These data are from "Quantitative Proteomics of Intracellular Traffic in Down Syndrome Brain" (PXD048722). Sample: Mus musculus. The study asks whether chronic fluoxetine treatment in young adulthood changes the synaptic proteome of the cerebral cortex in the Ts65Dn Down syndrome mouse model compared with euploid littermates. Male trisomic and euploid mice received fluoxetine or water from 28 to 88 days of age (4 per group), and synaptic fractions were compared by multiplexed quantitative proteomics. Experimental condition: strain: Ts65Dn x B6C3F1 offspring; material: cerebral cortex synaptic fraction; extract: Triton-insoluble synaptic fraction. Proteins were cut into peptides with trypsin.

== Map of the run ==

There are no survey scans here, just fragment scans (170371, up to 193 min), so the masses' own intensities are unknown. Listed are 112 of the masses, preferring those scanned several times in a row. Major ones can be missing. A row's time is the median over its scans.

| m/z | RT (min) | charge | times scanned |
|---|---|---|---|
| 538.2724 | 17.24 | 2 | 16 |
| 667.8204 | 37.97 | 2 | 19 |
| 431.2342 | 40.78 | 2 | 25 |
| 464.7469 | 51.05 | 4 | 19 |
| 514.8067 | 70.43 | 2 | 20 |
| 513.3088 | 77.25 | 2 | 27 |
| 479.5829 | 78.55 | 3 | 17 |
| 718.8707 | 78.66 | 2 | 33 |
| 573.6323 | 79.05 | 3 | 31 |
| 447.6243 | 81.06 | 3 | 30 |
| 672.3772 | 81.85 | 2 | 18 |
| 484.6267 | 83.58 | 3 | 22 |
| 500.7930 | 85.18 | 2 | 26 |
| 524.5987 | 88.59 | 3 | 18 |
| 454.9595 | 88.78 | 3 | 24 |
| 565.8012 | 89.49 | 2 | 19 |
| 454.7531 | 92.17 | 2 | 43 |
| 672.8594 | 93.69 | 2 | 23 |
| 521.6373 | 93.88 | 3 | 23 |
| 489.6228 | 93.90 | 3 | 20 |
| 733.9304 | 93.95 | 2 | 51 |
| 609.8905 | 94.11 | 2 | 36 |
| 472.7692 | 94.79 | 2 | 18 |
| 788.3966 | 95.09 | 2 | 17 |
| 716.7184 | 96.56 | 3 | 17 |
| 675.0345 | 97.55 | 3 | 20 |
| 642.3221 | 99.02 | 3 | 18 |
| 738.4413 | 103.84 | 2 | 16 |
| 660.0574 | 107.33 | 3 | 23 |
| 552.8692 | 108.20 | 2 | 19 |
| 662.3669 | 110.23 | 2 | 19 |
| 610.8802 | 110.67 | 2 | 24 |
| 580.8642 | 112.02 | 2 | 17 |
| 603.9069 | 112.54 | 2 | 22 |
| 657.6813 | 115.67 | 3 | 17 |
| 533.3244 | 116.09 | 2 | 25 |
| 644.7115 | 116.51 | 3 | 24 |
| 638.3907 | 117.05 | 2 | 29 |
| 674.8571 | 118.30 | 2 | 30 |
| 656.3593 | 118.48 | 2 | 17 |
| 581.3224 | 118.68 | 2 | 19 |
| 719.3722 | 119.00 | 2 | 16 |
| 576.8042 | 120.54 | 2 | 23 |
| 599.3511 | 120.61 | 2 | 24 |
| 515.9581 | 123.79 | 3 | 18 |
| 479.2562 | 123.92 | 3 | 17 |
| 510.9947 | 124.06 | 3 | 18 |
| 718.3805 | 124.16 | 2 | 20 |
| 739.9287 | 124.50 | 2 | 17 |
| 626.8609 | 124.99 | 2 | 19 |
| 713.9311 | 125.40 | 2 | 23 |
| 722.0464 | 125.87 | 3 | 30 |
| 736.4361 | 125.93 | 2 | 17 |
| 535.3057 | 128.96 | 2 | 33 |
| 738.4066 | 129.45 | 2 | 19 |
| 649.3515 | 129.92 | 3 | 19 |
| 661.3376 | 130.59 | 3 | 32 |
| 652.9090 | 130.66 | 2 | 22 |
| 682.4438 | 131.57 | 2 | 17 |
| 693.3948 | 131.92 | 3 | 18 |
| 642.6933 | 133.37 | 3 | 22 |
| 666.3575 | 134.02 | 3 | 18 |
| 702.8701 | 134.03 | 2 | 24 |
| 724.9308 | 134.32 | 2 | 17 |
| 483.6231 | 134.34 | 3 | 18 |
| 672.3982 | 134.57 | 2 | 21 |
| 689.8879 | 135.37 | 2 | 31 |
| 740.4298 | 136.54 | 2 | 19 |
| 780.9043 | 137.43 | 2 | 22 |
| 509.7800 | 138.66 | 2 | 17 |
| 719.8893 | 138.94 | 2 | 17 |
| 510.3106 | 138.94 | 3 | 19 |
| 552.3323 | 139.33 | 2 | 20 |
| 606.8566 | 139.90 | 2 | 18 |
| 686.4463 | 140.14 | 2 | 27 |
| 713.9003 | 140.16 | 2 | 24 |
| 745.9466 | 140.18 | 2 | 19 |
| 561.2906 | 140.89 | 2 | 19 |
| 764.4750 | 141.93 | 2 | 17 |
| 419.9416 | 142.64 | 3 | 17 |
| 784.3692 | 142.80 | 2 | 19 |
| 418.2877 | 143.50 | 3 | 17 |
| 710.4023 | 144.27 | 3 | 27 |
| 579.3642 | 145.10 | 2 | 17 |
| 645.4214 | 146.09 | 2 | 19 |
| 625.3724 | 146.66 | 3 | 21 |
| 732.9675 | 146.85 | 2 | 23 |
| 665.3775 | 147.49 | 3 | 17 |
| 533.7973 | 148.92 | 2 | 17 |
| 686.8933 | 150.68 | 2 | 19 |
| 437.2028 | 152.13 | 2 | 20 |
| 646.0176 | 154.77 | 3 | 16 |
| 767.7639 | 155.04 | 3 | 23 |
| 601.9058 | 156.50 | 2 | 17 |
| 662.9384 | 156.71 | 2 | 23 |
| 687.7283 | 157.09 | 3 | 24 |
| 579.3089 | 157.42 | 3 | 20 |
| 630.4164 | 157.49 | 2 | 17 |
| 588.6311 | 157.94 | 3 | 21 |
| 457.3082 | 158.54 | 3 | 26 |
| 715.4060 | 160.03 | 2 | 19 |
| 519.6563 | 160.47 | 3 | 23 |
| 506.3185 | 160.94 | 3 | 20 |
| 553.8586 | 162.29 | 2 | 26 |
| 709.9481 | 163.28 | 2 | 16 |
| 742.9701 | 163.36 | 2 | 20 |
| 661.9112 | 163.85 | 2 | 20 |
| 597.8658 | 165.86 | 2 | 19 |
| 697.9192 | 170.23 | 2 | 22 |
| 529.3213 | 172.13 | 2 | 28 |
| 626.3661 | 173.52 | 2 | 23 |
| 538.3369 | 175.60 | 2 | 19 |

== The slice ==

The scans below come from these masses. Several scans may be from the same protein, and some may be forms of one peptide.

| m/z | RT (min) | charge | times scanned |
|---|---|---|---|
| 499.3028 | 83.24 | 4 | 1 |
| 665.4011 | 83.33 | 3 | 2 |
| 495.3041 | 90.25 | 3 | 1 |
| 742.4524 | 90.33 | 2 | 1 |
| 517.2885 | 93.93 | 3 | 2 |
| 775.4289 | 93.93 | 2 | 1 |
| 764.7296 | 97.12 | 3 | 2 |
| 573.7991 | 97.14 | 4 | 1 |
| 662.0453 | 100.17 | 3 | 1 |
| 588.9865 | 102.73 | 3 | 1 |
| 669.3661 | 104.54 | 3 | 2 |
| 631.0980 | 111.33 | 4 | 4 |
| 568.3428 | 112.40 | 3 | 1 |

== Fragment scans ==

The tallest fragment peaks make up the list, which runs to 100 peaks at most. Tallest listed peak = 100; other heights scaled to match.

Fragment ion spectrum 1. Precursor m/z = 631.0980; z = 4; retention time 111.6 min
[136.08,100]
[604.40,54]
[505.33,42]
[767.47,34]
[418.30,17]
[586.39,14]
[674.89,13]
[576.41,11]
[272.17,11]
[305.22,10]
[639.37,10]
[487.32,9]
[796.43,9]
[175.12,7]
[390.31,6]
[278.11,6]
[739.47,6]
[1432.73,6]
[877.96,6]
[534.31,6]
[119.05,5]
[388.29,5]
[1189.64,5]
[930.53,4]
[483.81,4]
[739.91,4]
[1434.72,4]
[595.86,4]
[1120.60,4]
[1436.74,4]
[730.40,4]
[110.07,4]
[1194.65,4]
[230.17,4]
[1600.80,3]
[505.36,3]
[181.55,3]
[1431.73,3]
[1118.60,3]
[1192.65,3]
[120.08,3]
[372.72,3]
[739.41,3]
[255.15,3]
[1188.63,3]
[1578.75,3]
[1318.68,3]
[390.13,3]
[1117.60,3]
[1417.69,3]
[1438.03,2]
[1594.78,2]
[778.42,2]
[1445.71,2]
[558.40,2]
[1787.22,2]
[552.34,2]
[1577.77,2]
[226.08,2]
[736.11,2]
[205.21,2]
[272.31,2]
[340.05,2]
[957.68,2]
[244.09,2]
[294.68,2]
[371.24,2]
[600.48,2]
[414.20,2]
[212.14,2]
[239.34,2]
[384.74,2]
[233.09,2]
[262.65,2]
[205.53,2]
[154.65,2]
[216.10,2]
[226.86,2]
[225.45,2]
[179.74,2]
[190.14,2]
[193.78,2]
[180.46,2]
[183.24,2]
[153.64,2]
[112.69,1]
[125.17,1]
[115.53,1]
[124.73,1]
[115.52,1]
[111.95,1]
Peak identities: y1 (175.12); y2 (272.17); y3 (371.24); y4 (534.31); y5++ (483.81); y6++ (552.34); y7++ (595.86); y8++ (639.37); y9++ (674.89); y10++ (739.41); y11++ (796.43); y12++ (877.96); b1 (418.30); b2 (505.33); b3 (604.40); b4 (767.47); b5 (930.53); y2-NH3 (255.15); y10-H2O++ (730.40); b2-H2O (487.32); b3-H2O (586.39); a1 (390.31); a3 (576.41); a4 (739.47); internal NE-CO (216.10); internal NE-H2O (226.08); internal NE (244.09); internal YN (278.11); H immonium (110.07); Y immonium (136.08); intact tag (305.22); y10++ iso1 (739.91)
Sequence: [+304.2071]-ISVYYNEASSHK[+304.2071]YVPR (confident, 99%)
From: Tubulin beta-3 chain (Tubb3, Q9ERD7)

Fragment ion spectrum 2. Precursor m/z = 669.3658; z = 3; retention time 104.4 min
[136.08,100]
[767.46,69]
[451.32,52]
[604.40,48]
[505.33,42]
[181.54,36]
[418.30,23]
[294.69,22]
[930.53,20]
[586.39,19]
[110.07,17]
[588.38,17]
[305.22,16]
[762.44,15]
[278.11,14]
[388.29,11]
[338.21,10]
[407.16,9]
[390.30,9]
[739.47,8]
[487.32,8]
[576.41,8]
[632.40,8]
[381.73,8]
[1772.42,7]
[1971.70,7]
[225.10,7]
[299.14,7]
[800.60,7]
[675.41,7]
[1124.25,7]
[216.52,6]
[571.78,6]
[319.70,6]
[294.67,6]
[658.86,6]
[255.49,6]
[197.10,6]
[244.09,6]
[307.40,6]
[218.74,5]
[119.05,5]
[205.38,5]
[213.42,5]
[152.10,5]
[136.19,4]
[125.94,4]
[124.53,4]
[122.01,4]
Against scan 1, this peptide measures about 515.29 Da lighter. Recurring here: that scan's b1, b2, b3, b4 and b5. Moved by the same mass, divided by the ion's charge: scan 1's y6++ to 294.69 (y2++ here), y7++ to 338.21 (y3++ here), y8++ to 381.73 (y4++ here).
Peak identities: y1 (451.32); y2 (588.38); y2++ (294.69); y3 (675.41); y3++ (338.21); y4 (762.44); y4++ (381.73); b1 (418.30); b2 (505.33); b3 (604.40); b4 (767.46); b5 (930.53); b2-H2O (487.32); b3-H2O (586.39); a1 (390.30); a3 (576.41); a4 (739.47); internal SH-CO (197.10); internal SH (225.10); internal NE (244.09); internal YN (278.11); internal YNE (407.16); H immonium (110.07); Y immonium (136.08); intact tag (305.22)
Sequence: [+304.2071]-ISVYYNEASSHK[+304.2071] (confident, 99%)
From: Tubulin beta-3 chain (Tubb3, Q9ERD7)

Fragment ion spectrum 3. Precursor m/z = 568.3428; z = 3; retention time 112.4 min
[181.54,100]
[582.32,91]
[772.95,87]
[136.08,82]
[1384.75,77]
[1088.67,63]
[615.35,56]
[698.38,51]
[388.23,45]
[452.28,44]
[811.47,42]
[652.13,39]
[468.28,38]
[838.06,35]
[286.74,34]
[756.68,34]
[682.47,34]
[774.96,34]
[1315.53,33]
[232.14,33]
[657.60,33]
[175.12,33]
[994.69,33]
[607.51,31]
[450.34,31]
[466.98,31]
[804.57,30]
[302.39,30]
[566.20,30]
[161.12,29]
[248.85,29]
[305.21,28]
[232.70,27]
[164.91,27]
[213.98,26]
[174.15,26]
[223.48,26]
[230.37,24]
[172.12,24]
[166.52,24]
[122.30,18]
Peak identities: y1 (175.12); y2 (232.14); y7 (1088.67); b1 (452.28); b2 (615.35); b4 (811.47); Y immonium (136.08); intact tag (305.21)
Sequence: [+304.2071]-FYPVVK[+304.2071]EGR (confident, 99%)
From: La-related protein 1 (Larp1, Q6ZQ58)

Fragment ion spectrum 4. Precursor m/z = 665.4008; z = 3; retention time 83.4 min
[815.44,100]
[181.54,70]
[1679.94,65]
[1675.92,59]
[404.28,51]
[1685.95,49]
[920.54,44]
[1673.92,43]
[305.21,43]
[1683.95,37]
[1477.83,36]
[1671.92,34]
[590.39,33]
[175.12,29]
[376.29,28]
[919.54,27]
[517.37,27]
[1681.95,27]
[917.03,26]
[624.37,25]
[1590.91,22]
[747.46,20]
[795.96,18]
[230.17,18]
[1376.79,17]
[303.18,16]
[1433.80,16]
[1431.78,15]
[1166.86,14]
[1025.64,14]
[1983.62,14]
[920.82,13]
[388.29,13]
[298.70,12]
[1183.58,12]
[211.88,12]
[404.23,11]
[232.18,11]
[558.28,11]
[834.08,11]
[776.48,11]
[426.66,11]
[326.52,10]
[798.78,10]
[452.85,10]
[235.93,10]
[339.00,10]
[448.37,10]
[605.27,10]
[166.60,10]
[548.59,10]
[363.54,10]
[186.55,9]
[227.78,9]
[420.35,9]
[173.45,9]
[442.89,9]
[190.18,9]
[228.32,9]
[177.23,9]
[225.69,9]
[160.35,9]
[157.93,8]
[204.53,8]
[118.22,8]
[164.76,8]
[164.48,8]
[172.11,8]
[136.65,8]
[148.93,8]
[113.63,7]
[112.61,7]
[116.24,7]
Peak identities: y1 (175.12); y2 (303.18); y3 (404.23); y7 (815.44); y8++ (624.37); y9 (1376.79); y10 (1477.83); y11 (1590.91); y11++ (795.96); b1 (404.28); b2 (517.37); b4 (747.46); b5++ (590.39); a1 (376.29); internal ITEK[+304.2071] (776.48); intact tag (305.21)
Sequence: [+304.2071]-VITEK[+304.2071]PSVQTQR (confident, 99%)
From: A-kinase anchor protein 5 (Akap5, D3YVF0)

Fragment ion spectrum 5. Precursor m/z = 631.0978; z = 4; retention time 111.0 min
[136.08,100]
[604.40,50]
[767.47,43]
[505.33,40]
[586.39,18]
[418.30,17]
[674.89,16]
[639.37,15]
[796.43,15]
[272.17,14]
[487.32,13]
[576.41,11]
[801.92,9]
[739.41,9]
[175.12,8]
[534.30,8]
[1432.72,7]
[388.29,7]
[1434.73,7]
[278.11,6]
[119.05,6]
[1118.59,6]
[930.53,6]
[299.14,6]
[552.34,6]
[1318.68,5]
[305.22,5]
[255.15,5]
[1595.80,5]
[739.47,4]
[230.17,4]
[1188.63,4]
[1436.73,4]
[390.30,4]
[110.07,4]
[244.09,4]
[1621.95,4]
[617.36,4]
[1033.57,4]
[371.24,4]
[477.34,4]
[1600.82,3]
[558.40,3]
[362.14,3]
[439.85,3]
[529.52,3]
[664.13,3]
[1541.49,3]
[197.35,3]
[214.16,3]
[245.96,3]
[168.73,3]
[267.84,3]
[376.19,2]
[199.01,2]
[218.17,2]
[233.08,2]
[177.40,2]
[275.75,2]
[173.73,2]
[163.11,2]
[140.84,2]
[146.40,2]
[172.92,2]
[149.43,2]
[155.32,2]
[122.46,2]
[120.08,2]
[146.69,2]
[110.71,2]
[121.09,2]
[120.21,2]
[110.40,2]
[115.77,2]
Same precursor as scan 1. Recurring here: scan 1's y2, y3, y4, y6++, y8++, y9++, y10++ and y11++.
Peak identities: y1 (175.12); y2 (272.17); y3 (371.24); y4 (534.30); y6++ (552.34); y8++ (639.37); y9++ (674.89); y10++ (739.41); y11++ (796.43); b1 (418.30); b2 (505.33); b3 (604.40); b4 (767.47); b5 (930.53); y2-NH3 (255.15); b2-H2O (487.32); b3-H2O (586.39); a1 (390.30); a2 (477.34); a3 (576.41); a4 (739.47); internal NE (244.09); internal YN (278.11); H immonium (110.07); Y immonium (136.08); intact tag (305.22)
Sequence: [+304.2071]-ISVYYNEASSHK[+304.2071]YVPR (confident, 99%)
From: Tubulin beta-3 chain (Tubb3, Q9ERD7)

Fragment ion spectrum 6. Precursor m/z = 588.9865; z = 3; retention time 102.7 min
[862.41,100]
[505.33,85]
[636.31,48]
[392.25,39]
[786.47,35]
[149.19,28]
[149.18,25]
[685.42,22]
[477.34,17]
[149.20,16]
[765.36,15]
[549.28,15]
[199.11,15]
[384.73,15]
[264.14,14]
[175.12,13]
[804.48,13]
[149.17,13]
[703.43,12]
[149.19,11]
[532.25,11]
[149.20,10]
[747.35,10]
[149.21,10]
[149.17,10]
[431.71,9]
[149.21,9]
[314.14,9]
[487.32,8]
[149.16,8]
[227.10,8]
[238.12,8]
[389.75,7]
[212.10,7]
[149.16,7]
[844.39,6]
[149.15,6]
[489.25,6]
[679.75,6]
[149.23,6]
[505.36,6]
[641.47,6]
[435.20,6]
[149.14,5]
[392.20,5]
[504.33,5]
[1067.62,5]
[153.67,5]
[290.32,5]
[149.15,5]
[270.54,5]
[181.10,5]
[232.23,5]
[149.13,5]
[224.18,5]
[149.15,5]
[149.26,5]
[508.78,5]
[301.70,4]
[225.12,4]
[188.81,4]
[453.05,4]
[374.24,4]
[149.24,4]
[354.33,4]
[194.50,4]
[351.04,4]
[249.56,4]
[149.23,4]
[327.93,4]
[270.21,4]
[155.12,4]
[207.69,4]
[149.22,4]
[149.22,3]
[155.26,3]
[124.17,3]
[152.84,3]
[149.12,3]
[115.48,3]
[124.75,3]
Peak identities: y1 (175.12); y4 (549.28); y5 (636.31); y6 (765.36); y7 (862.41); y7++ (431.71); b1 (392.25); b2 (505.33); b4 (703.43); b5 (804.48); y3-NH3 (435.20); y4-NH3 (532.25); y6-H2O (747.35); y7-H2O (844.39); b2-H2O (487.32); b4-H2O (685.42); b5-H2O (786.47); a2 (477.34); internal PT-H2O (181.10); internal PT (199.11); internal PN (212.10); internal PE (227.10); internal PES (314.14)
Sequence: [+304.2071]-SLPTTVPESPNYR (confident, 99%)
From: La-related protein 1 (Larp1, Q6ZQ58)

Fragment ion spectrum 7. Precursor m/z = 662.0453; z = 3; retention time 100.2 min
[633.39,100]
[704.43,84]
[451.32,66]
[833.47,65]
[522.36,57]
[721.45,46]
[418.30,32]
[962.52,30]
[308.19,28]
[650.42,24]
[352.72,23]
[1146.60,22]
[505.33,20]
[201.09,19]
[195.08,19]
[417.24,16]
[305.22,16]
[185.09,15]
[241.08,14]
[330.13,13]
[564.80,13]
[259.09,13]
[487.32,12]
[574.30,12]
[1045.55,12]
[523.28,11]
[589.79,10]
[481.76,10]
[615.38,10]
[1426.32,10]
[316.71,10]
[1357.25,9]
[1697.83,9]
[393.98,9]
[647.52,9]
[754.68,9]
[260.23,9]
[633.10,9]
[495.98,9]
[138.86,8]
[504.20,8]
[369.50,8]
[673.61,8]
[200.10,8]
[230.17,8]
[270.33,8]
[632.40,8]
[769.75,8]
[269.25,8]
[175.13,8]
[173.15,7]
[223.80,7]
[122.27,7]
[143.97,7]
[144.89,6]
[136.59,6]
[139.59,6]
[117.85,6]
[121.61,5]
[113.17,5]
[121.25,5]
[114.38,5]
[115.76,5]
Peak identities: y1 (451.32); y2 (522.36); y3 (650.42); y4 (721.45); b1 (418.30); b2 (505.33); b3 (633.39); b4 (704.43); b5 (833.47); b6 (962.52); y4-NH3++ (352.72); b2-H2O (487.32); b3-H2O (615.38); b7-H2O (1045.55); b8-H2O (1146.60); internal QA (200.10); internal AE (201.09); internal EE-H2O (241.08); internal EE (259.09); internal AEE (330.13); intact tag (305.22)
Sequence: [+304.2071]-LSQAEETTVAQAK[+304.2071] (confident, 99%)
From: A-kinase anchor protein 5 (Akap5, D3YVF0)

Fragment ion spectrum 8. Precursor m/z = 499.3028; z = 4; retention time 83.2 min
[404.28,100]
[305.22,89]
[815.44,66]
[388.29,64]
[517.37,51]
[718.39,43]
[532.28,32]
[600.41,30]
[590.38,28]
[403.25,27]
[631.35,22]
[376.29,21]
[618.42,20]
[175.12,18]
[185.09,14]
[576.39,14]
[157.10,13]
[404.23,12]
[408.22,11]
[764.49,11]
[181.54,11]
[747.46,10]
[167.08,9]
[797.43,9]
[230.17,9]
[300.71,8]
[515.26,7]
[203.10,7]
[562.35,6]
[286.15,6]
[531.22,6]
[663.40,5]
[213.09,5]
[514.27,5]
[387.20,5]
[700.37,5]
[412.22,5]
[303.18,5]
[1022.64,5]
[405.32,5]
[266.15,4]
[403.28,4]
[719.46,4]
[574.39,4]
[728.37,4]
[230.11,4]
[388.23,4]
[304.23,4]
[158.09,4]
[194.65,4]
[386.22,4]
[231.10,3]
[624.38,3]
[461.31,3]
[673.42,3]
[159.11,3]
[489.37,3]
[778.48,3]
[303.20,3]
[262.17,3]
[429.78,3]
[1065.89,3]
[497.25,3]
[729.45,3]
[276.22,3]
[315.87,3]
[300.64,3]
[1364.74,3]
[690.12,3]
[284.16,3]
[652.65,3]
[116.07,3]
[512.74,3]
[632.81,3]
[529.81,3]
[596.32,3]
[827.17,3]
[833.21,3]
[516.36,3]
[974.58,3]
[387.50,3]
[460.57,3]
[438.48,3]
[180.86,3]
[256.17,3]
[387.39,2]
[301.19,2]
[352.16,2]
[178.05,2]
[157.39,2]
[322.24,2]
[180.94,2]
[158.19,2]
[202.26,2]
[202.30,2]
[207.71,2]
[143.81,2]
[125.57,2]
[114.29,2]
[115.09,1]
Same neutral mass as scan 4, in a different charge state and at about the same time. Recurring here: that scan's b2, b4, b5++, y1, y2, y3, y7 and y8++.
Peak identities: y1 (175.12); y2 (303.18); y3 (404.23); y4 (532.28); y5 (631.35); y6 (718.39); y7 (815.44); y7++ (408.22); y8++ (624.38); b1 (404.28); b2 (517.37); b3 (618.42); b4 (747.46); b5++ (590.38); y1-NH3 (158.09); y2-NH3 (286.15); y3-H2O (386.22); y3-NH3 (387.20); y4-H2O (514.27); y4-NH3 (515.26); y6-H2O (700.37); y7-H2O (797.43); b3-H2O (600.41); b4-H2O (729.45); b7-H2O++ (673.42); a1 (376.29); a2 (489.37); a4 (719.46); internal PS-CO (157.10); internal PS-H2O (167.08); internal PS (185.09); internal TE-CO (203.10); internal TE-H2O (213.09); internal QT (230.11); internal TE (231.10); internal PSV-H2O (266.15); internal PSV (284.16); internal PSVQ (412.22); internal EK[+304.2071] (562.35); internal TEK[+304.2071] (663.40); intact tag (305.22)
Sequence: [+304.2071]-VITEK[+304.2071]PSVQTQR (confident, 99%)
From: A-kinase anchor protein 5 (Akap5, D3YVF0)

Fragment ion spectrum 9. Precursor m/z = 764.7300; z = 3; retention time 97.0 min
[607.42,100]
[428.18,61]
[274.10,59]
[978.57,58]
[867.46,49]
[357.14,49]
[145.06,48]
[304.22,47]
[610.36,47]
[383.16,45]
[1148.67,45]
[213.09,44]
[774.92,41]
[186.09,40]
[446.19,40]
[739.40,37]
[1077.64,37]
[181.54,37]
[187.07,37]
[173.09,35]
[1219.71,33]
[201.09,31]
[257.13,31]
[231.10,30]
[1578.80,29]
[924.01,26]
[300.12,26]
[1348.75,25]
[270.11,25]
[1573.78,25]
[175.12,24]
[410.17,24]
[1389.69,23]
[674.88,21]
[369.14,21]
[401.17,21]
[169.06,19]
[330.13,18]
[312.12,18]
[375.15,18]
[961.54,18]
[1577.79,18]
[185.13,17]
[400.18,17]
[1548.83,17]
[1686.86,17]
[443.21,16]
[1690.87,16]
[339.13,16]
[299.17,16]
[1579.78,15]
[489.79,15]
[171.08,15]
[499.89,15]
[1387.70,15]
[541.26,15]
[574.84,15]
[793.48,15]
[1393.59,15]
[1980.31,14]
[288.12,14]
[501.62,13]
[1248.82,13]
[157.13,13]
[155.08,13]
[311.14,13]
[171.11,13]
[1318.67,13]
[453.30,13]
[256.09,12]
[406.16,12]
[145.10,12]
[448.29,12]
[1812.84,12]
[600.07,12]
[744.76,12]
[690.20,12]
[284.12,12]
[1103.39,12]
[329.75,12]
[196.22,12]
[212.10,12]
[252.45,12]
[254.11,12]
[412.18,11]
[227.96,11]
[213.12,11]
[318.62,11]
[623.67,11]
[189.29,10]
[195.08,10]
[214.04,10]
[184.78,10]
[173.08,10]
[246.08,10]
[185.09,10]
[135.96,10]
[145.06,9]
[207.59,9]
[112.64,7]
Peak identities: y1 (175.12); y2 (607.42); y2++ (304.22); y4 (793.48); y6 (978.57); y6++ (489.79); y7 (1077.64); y8 (1148.67); y8++ (574.84); y9 (1219.71); y9++ (610.36); y10 (1348.75); y10++ (674.88); y11++ (739.40); y12 (1548.83); y12++ (774.92); y14++ (867.46); y15++ (924.01); b2 (145.06); b3 (274.10); b4 (375.15); b5 (446.19); y6-NH3 (961.54); b3-H2O (256.09); b4-H2O (357.14); b5-H2O (428.18); b6-H2O (541.26); internal TA-CO (145.10); internal TA-H2O (155.08); internal AL-CO (157.13); internal GE-H2O (169.06); internal LG (171.11); internal TA (173.09); internal AL (185.13); internal GQ (186.09); internal GE (187.07); internal AE (201.09); internal ET-H2O (213.09); internal ET (231.10); internal GQA (257.13); internal GET-H2O (270.11); internal GET (288.12); internal LGQ (299.17); internal AEE-H2O (312.12); internal AEE (330.13); internal AEEA (401.17)
Sequence: SGETALGQAEEAAVGQADK[+304.2071]R (confident, 99%)
From: A-kinase anchor protein 5 (Akap5, D3YVF0)

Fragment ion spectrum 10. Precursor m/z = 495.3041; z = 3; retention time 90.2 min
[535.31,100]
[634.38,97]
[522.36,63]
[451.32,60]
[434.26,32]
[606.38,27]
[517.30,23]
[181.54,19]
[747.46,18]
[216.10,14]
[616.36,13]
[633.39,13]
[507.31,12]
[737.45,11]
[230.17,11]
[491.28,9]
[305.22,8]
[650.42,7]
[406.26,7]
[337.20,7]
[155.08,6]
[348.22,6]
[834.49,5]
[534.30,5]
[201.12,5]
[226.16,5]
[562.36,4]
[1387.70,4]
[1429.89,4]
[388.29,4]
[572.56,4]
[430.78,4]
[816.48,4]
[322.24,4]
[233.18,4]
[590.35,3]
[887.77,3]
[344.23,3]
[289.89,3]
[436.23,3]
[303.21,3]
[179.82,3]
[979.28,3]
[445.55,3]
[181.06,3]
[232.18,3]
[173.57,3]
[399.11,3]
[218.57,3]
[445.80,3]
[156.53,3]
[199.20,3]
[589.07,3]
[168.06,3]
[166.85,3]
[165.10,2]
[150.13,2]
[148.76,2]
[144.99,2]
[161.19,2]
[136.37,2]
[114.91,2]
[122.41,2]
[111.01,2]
Peak identities: y1 (451.32); y1++ (226.16); y2 (522.36); y3 (650.42); y4 (737.45); b1 (434.26); b2 (535.31); b3 (634.38); b4 (747.46); b5 (834.49); y3-NH3 (633.39); b2-H2O (517.30); b3-H2O (616.36); b5-H2O (816.48); a1 (406.26); a2 (507.31); a3 (606.38); internal TV (201.12); internal SQ (216.10); intact tag (305.22)
Sequence: [+304.2071]-ETVLSQAK[+304.2071] (confident, 99%)
From: A-kinase anchor protein 5 (Akap5, D3YVF0)

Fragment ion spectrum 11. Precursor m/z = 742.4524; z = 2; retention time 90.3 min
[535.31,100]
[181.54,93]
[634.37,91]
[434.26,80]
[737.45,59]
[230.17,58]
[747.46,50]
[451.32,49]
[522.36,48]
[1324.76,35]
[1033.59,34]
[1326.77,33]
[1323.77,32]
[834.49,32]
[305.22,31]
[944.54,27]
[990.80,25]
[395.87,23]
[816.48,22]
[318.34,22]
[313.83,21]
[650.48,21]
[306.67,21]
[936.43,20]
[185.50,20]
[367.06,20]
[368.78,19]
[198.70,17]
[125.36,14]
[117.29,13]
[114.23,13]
Same neutral mass as scan 10, in a different charge state and at about the same time. Shared peaks include scan 10's b1, b2, b3, b4, b5, y1, y2 and y4.
Peak identities: y1 (451.32); y2 (522.36); y4 (737.45); b1 (434.26); b2 (535.31); b3 (634.37); b4 (747.46); b5 (834.49); b7 (1033.59); b5-H2O (816.48); b6-H2O (944.54); intact tag (305.22)
Sequence: [+304.2071]-ETVLSQAK[+304.2071] (confident, 99%)
From: A-kinase anchor protein 5 (Akap5, D3YVF0)

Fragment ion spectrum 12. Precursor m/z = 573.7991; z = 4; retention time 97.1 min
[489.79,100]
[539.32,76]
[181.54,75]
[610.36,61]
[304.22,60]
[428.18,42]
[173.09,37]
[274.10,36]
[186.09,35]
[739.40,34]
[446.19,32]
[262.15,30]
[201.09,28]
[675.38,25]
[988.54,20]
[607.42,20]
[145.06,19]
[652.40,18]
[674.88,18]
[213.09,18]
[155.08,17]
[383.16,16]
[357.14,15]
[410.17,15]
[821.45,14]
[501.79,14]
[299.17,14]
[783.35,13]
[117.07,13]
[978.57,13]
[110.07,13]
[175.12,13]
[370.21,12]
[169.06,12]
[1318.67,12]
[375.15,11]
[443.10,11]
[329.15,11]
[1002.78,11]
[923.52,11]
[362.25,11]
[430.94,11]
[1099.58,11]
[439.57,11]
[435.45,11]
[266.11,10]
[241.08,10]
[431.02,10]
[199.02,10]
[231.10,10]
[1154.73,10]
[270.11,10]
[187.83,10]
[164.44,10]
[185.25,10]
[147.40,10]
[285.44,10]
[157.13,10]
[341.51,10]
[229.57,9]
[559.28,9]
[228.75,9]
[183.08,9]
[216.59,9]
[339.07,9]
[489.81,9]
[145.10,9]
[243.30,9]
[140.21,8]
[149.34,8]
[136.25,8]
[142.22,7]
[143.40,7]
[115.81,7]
The same neutral mass as scan 9, at another charge and at about the same time. Recurring here: scan 9's y1, y2, y2++, y6, y6++, y9++, y10++ and y11++.
Peak identities: y1 (175.12); y2 (607.42); y2++ (304.22); y6 (978.57); y6++ (489.79); y7++ (539.32); y9++ (610.36); y10++ (674.88); y11++ (739.40); b2 (145.06); b3 (274.10); b4 (375.15); b5 (446.19); b6 (559.28); b4-H2O (357.14); b5-H2O (428.18); a2 (117.07); internal TA-CO (145.10); internal TA-H2O (155.08); internal TA (173.09); internal AE-H2O (183.08); internal GQ (186.09); internal AE (201.09); internal ET-H2O (213.09); internal ET (231.10); internal LGQ (299.17); internal QAE (329.15); internal ALGQ (370.21); y10++ iso1 (675.38)
Sequence: SGETALGQAEEAAVGQADK[+304.2071]R (confident, 99%)
From: A-kinase anchor protein 5 (Akap5, D3YVF0)

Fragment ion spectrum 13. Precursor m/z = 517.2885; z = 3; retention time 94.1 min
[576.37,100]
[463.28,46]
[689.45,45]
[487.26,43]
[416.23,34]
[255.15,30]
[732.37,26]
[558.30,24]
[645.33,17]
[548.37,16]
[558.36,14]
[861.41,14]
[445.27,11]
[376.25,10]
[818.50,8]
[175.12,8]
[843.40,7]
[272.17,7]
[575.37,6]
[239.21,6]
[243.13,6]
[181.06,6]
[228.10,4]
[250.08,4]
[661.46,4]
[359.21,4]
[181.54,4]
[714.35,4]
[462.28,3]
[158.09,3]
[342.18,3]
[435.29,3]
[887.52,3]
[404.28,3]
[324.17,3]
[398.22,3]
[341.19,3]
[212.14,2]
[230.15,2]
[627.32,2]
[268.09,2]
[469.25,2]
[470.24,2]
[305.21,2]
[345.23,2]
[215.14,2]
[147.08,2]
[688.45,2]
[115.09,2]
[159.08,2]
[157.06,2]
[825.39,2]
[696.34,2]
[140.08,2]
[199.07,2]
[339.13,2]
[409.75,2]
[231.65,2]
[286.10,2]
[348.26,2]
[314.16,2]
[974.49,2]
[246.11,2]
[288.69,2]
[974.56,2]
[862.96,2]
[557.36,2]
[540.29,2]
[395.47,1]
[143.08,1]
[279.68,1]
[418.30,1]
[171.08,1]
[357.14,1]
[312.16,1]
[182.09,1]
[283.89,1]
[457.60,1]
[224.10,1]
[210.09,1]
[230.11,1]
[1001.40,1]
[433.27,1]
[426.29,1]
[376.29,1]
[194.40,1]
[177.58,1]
Peak identities: y1 (175.12); y2 (272.17); y3 (359.21); y4 (416.23); y5 (487.26); y6 (558.30); y7 (645.33); y8 (732.37); y9 (861.41); y10 (974.49); b1 (376.25); b2 (463.28); b3 (576.37); b4 (689.45); b5 (818.50); y1-NH3 (158.09); y2-NH3 (255.15); y3-H2O (341.19); y3-NH3 (342.18); y4-H2O (398.22); y5-H2O (469.25); y5-NH3 (470.24); y6-H2O (540.29); y7-H2O (627.32); y7-H2O++ (314.16); y8-H2O (714.35); y9-H2O (843.40); b2-H2O (445.27); b3-H2O (558.36); b6-H2O (887.52); b7-H2O (974.56); a1 (348.26); a2 (435.29); a3 (548.37); a4 (661.46); internal AA-CO (115.09); internal AA (143.08); internal SA (159.08); internal LE-CO (215.14); internal SSA-H2O (228.10); internal SAA (230.11); internal LE (243.13); internal SSA (246.11); intact tag (305.21)
Sequence: [+304.2071]-ASLLESSAAGSPR (confident, 99%)
From: A-kinase anchor protein 5 (Akap5, D3YVF0)

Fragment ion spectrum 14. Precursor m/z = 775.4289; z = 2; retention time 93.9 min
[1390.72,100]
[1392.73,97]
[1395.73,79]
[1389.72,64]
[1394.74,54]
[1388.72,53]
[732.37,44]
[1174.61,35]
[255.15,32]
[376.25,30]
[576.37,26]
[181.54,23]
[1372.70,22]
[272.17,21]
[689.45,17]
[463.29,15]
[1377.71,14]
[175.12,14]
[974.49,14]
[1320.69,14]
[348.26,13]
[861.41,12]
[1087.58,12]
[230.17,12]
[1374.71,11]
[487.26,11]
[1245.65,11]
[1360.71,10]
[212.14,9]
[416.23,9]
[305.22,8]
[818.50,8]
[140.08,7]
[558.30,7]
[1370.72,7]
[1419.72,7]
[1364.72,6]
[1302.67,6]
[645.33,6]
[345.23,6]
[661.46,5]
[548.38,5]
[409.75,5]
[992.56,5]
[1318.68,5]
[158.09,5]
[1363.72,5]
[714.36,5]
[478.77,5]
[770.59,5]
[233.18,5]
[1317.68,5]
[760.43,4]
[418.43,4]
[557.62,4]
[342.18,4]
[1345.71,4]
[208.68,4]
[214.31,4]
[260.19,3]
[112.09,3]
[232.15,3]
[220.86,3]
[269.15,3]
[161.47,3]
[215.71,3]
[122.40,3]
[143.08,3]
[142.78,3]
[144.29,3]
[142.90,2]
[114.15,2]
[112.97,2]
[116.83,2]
The same neutral mass as scan 13, in a different charge state and at about the same time. Recurring here: that scan's y2, y4, y5, y6, y7, y8, y9 and y10.
Peak identities: y1 (175.12); y2 (272.17); y4 (416.23); y5 (487.26); y6 (558.30); y7 (645.33); y8 (732.37); y9 (861.41); y10 (974.49); y11 (1087.58); y12 (1174.61); b1 (376.25); b2 (463.29); b3 (576.37); b4 (689.45); b5 (818.50); b7 (992.56); y1-NH3 (158.09); y2-NH3 (255.15); y3-NH3 (342.18); y8-H2O (714.36); a1 (348.26); a3 (548.38); a4 (661.46); R-NH3 immonium (112.09); intact tag (305.22)
Sequence: [+304.2071]-ASLLESSAAGSPR (confident, 99%)
From: A-kinase anchor protein 5 (Akap5, D3YVF0)

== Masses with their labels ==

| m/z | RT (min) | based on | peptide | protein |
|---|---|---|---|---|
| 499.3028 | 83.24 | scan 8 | [+304.2071]-VITEK[+304.2071]PSVQTQR | Akap5 |
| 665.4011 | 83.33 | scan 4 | [+304.2071]-VITEK[+304.2071]PSVQTQR | Akap5 |
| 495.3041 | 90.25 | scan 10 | [+304.2071]-ETVLSQAK[+304.2071] | Akap5 |
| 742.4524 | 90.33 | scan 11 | [+304.2071]-ETVLSQAK[+304.2071] | Akap5 |
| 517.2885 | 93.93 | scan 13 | [+304.2071]-ASLLESSAAGSPR | Akap5 |
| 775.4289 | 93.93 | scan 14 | [+304.2071]-ASLLESSAAGSPR | Akap5 |
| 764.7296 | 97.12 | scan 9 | SGETALGQAEEAAVGQADK[+304.2071]R | Akap5 |
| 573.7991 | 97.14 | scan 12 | SGETALGQAEEAAVGQADK[+304.2071]R | Akap5 |
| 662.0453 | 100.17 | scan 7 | [+304.2071]-LSQAEETTVAQAK[+304.2071] | Akap5 |
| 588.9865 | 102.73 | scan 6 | [+304.2071]-SLPTTVPESPNYR | Larp1 |
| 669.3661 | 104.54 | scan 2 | [+304.2071]-ISVYYNEASSHK[+304.2071] | Tubb3 |
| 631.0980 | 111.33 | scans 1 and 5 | [+304.2071]-ISVYYNEASSHK[+304.2071]YVPR | Tubb3 |
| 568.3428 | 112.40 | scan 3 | [+304.2071]-FYPVVK[+304.2071]EGR | Larp1 |

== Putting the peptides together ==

- Scans 1, 2 and 5: 2 peptides of Tubulin beta-3 chain (Tubb3, Q9ERD7). These scans cover residues 47-62 of its 450 residues.
- Scans 3 and 6: 2 peptides of La-related protein 1 (Larp1, Q6ZQ58). These scans cover residues 743-755 and 777-785 of its 1072 residues.
- Scans 4, 7, 8, 9, 10, 11, 12, 13 and 14: 5 peptides of A-kinase anchor protein 5 (Akap5, D3YVF0). These scans cover residues 229-253, 299-318 and 348-368 of its 745 residues.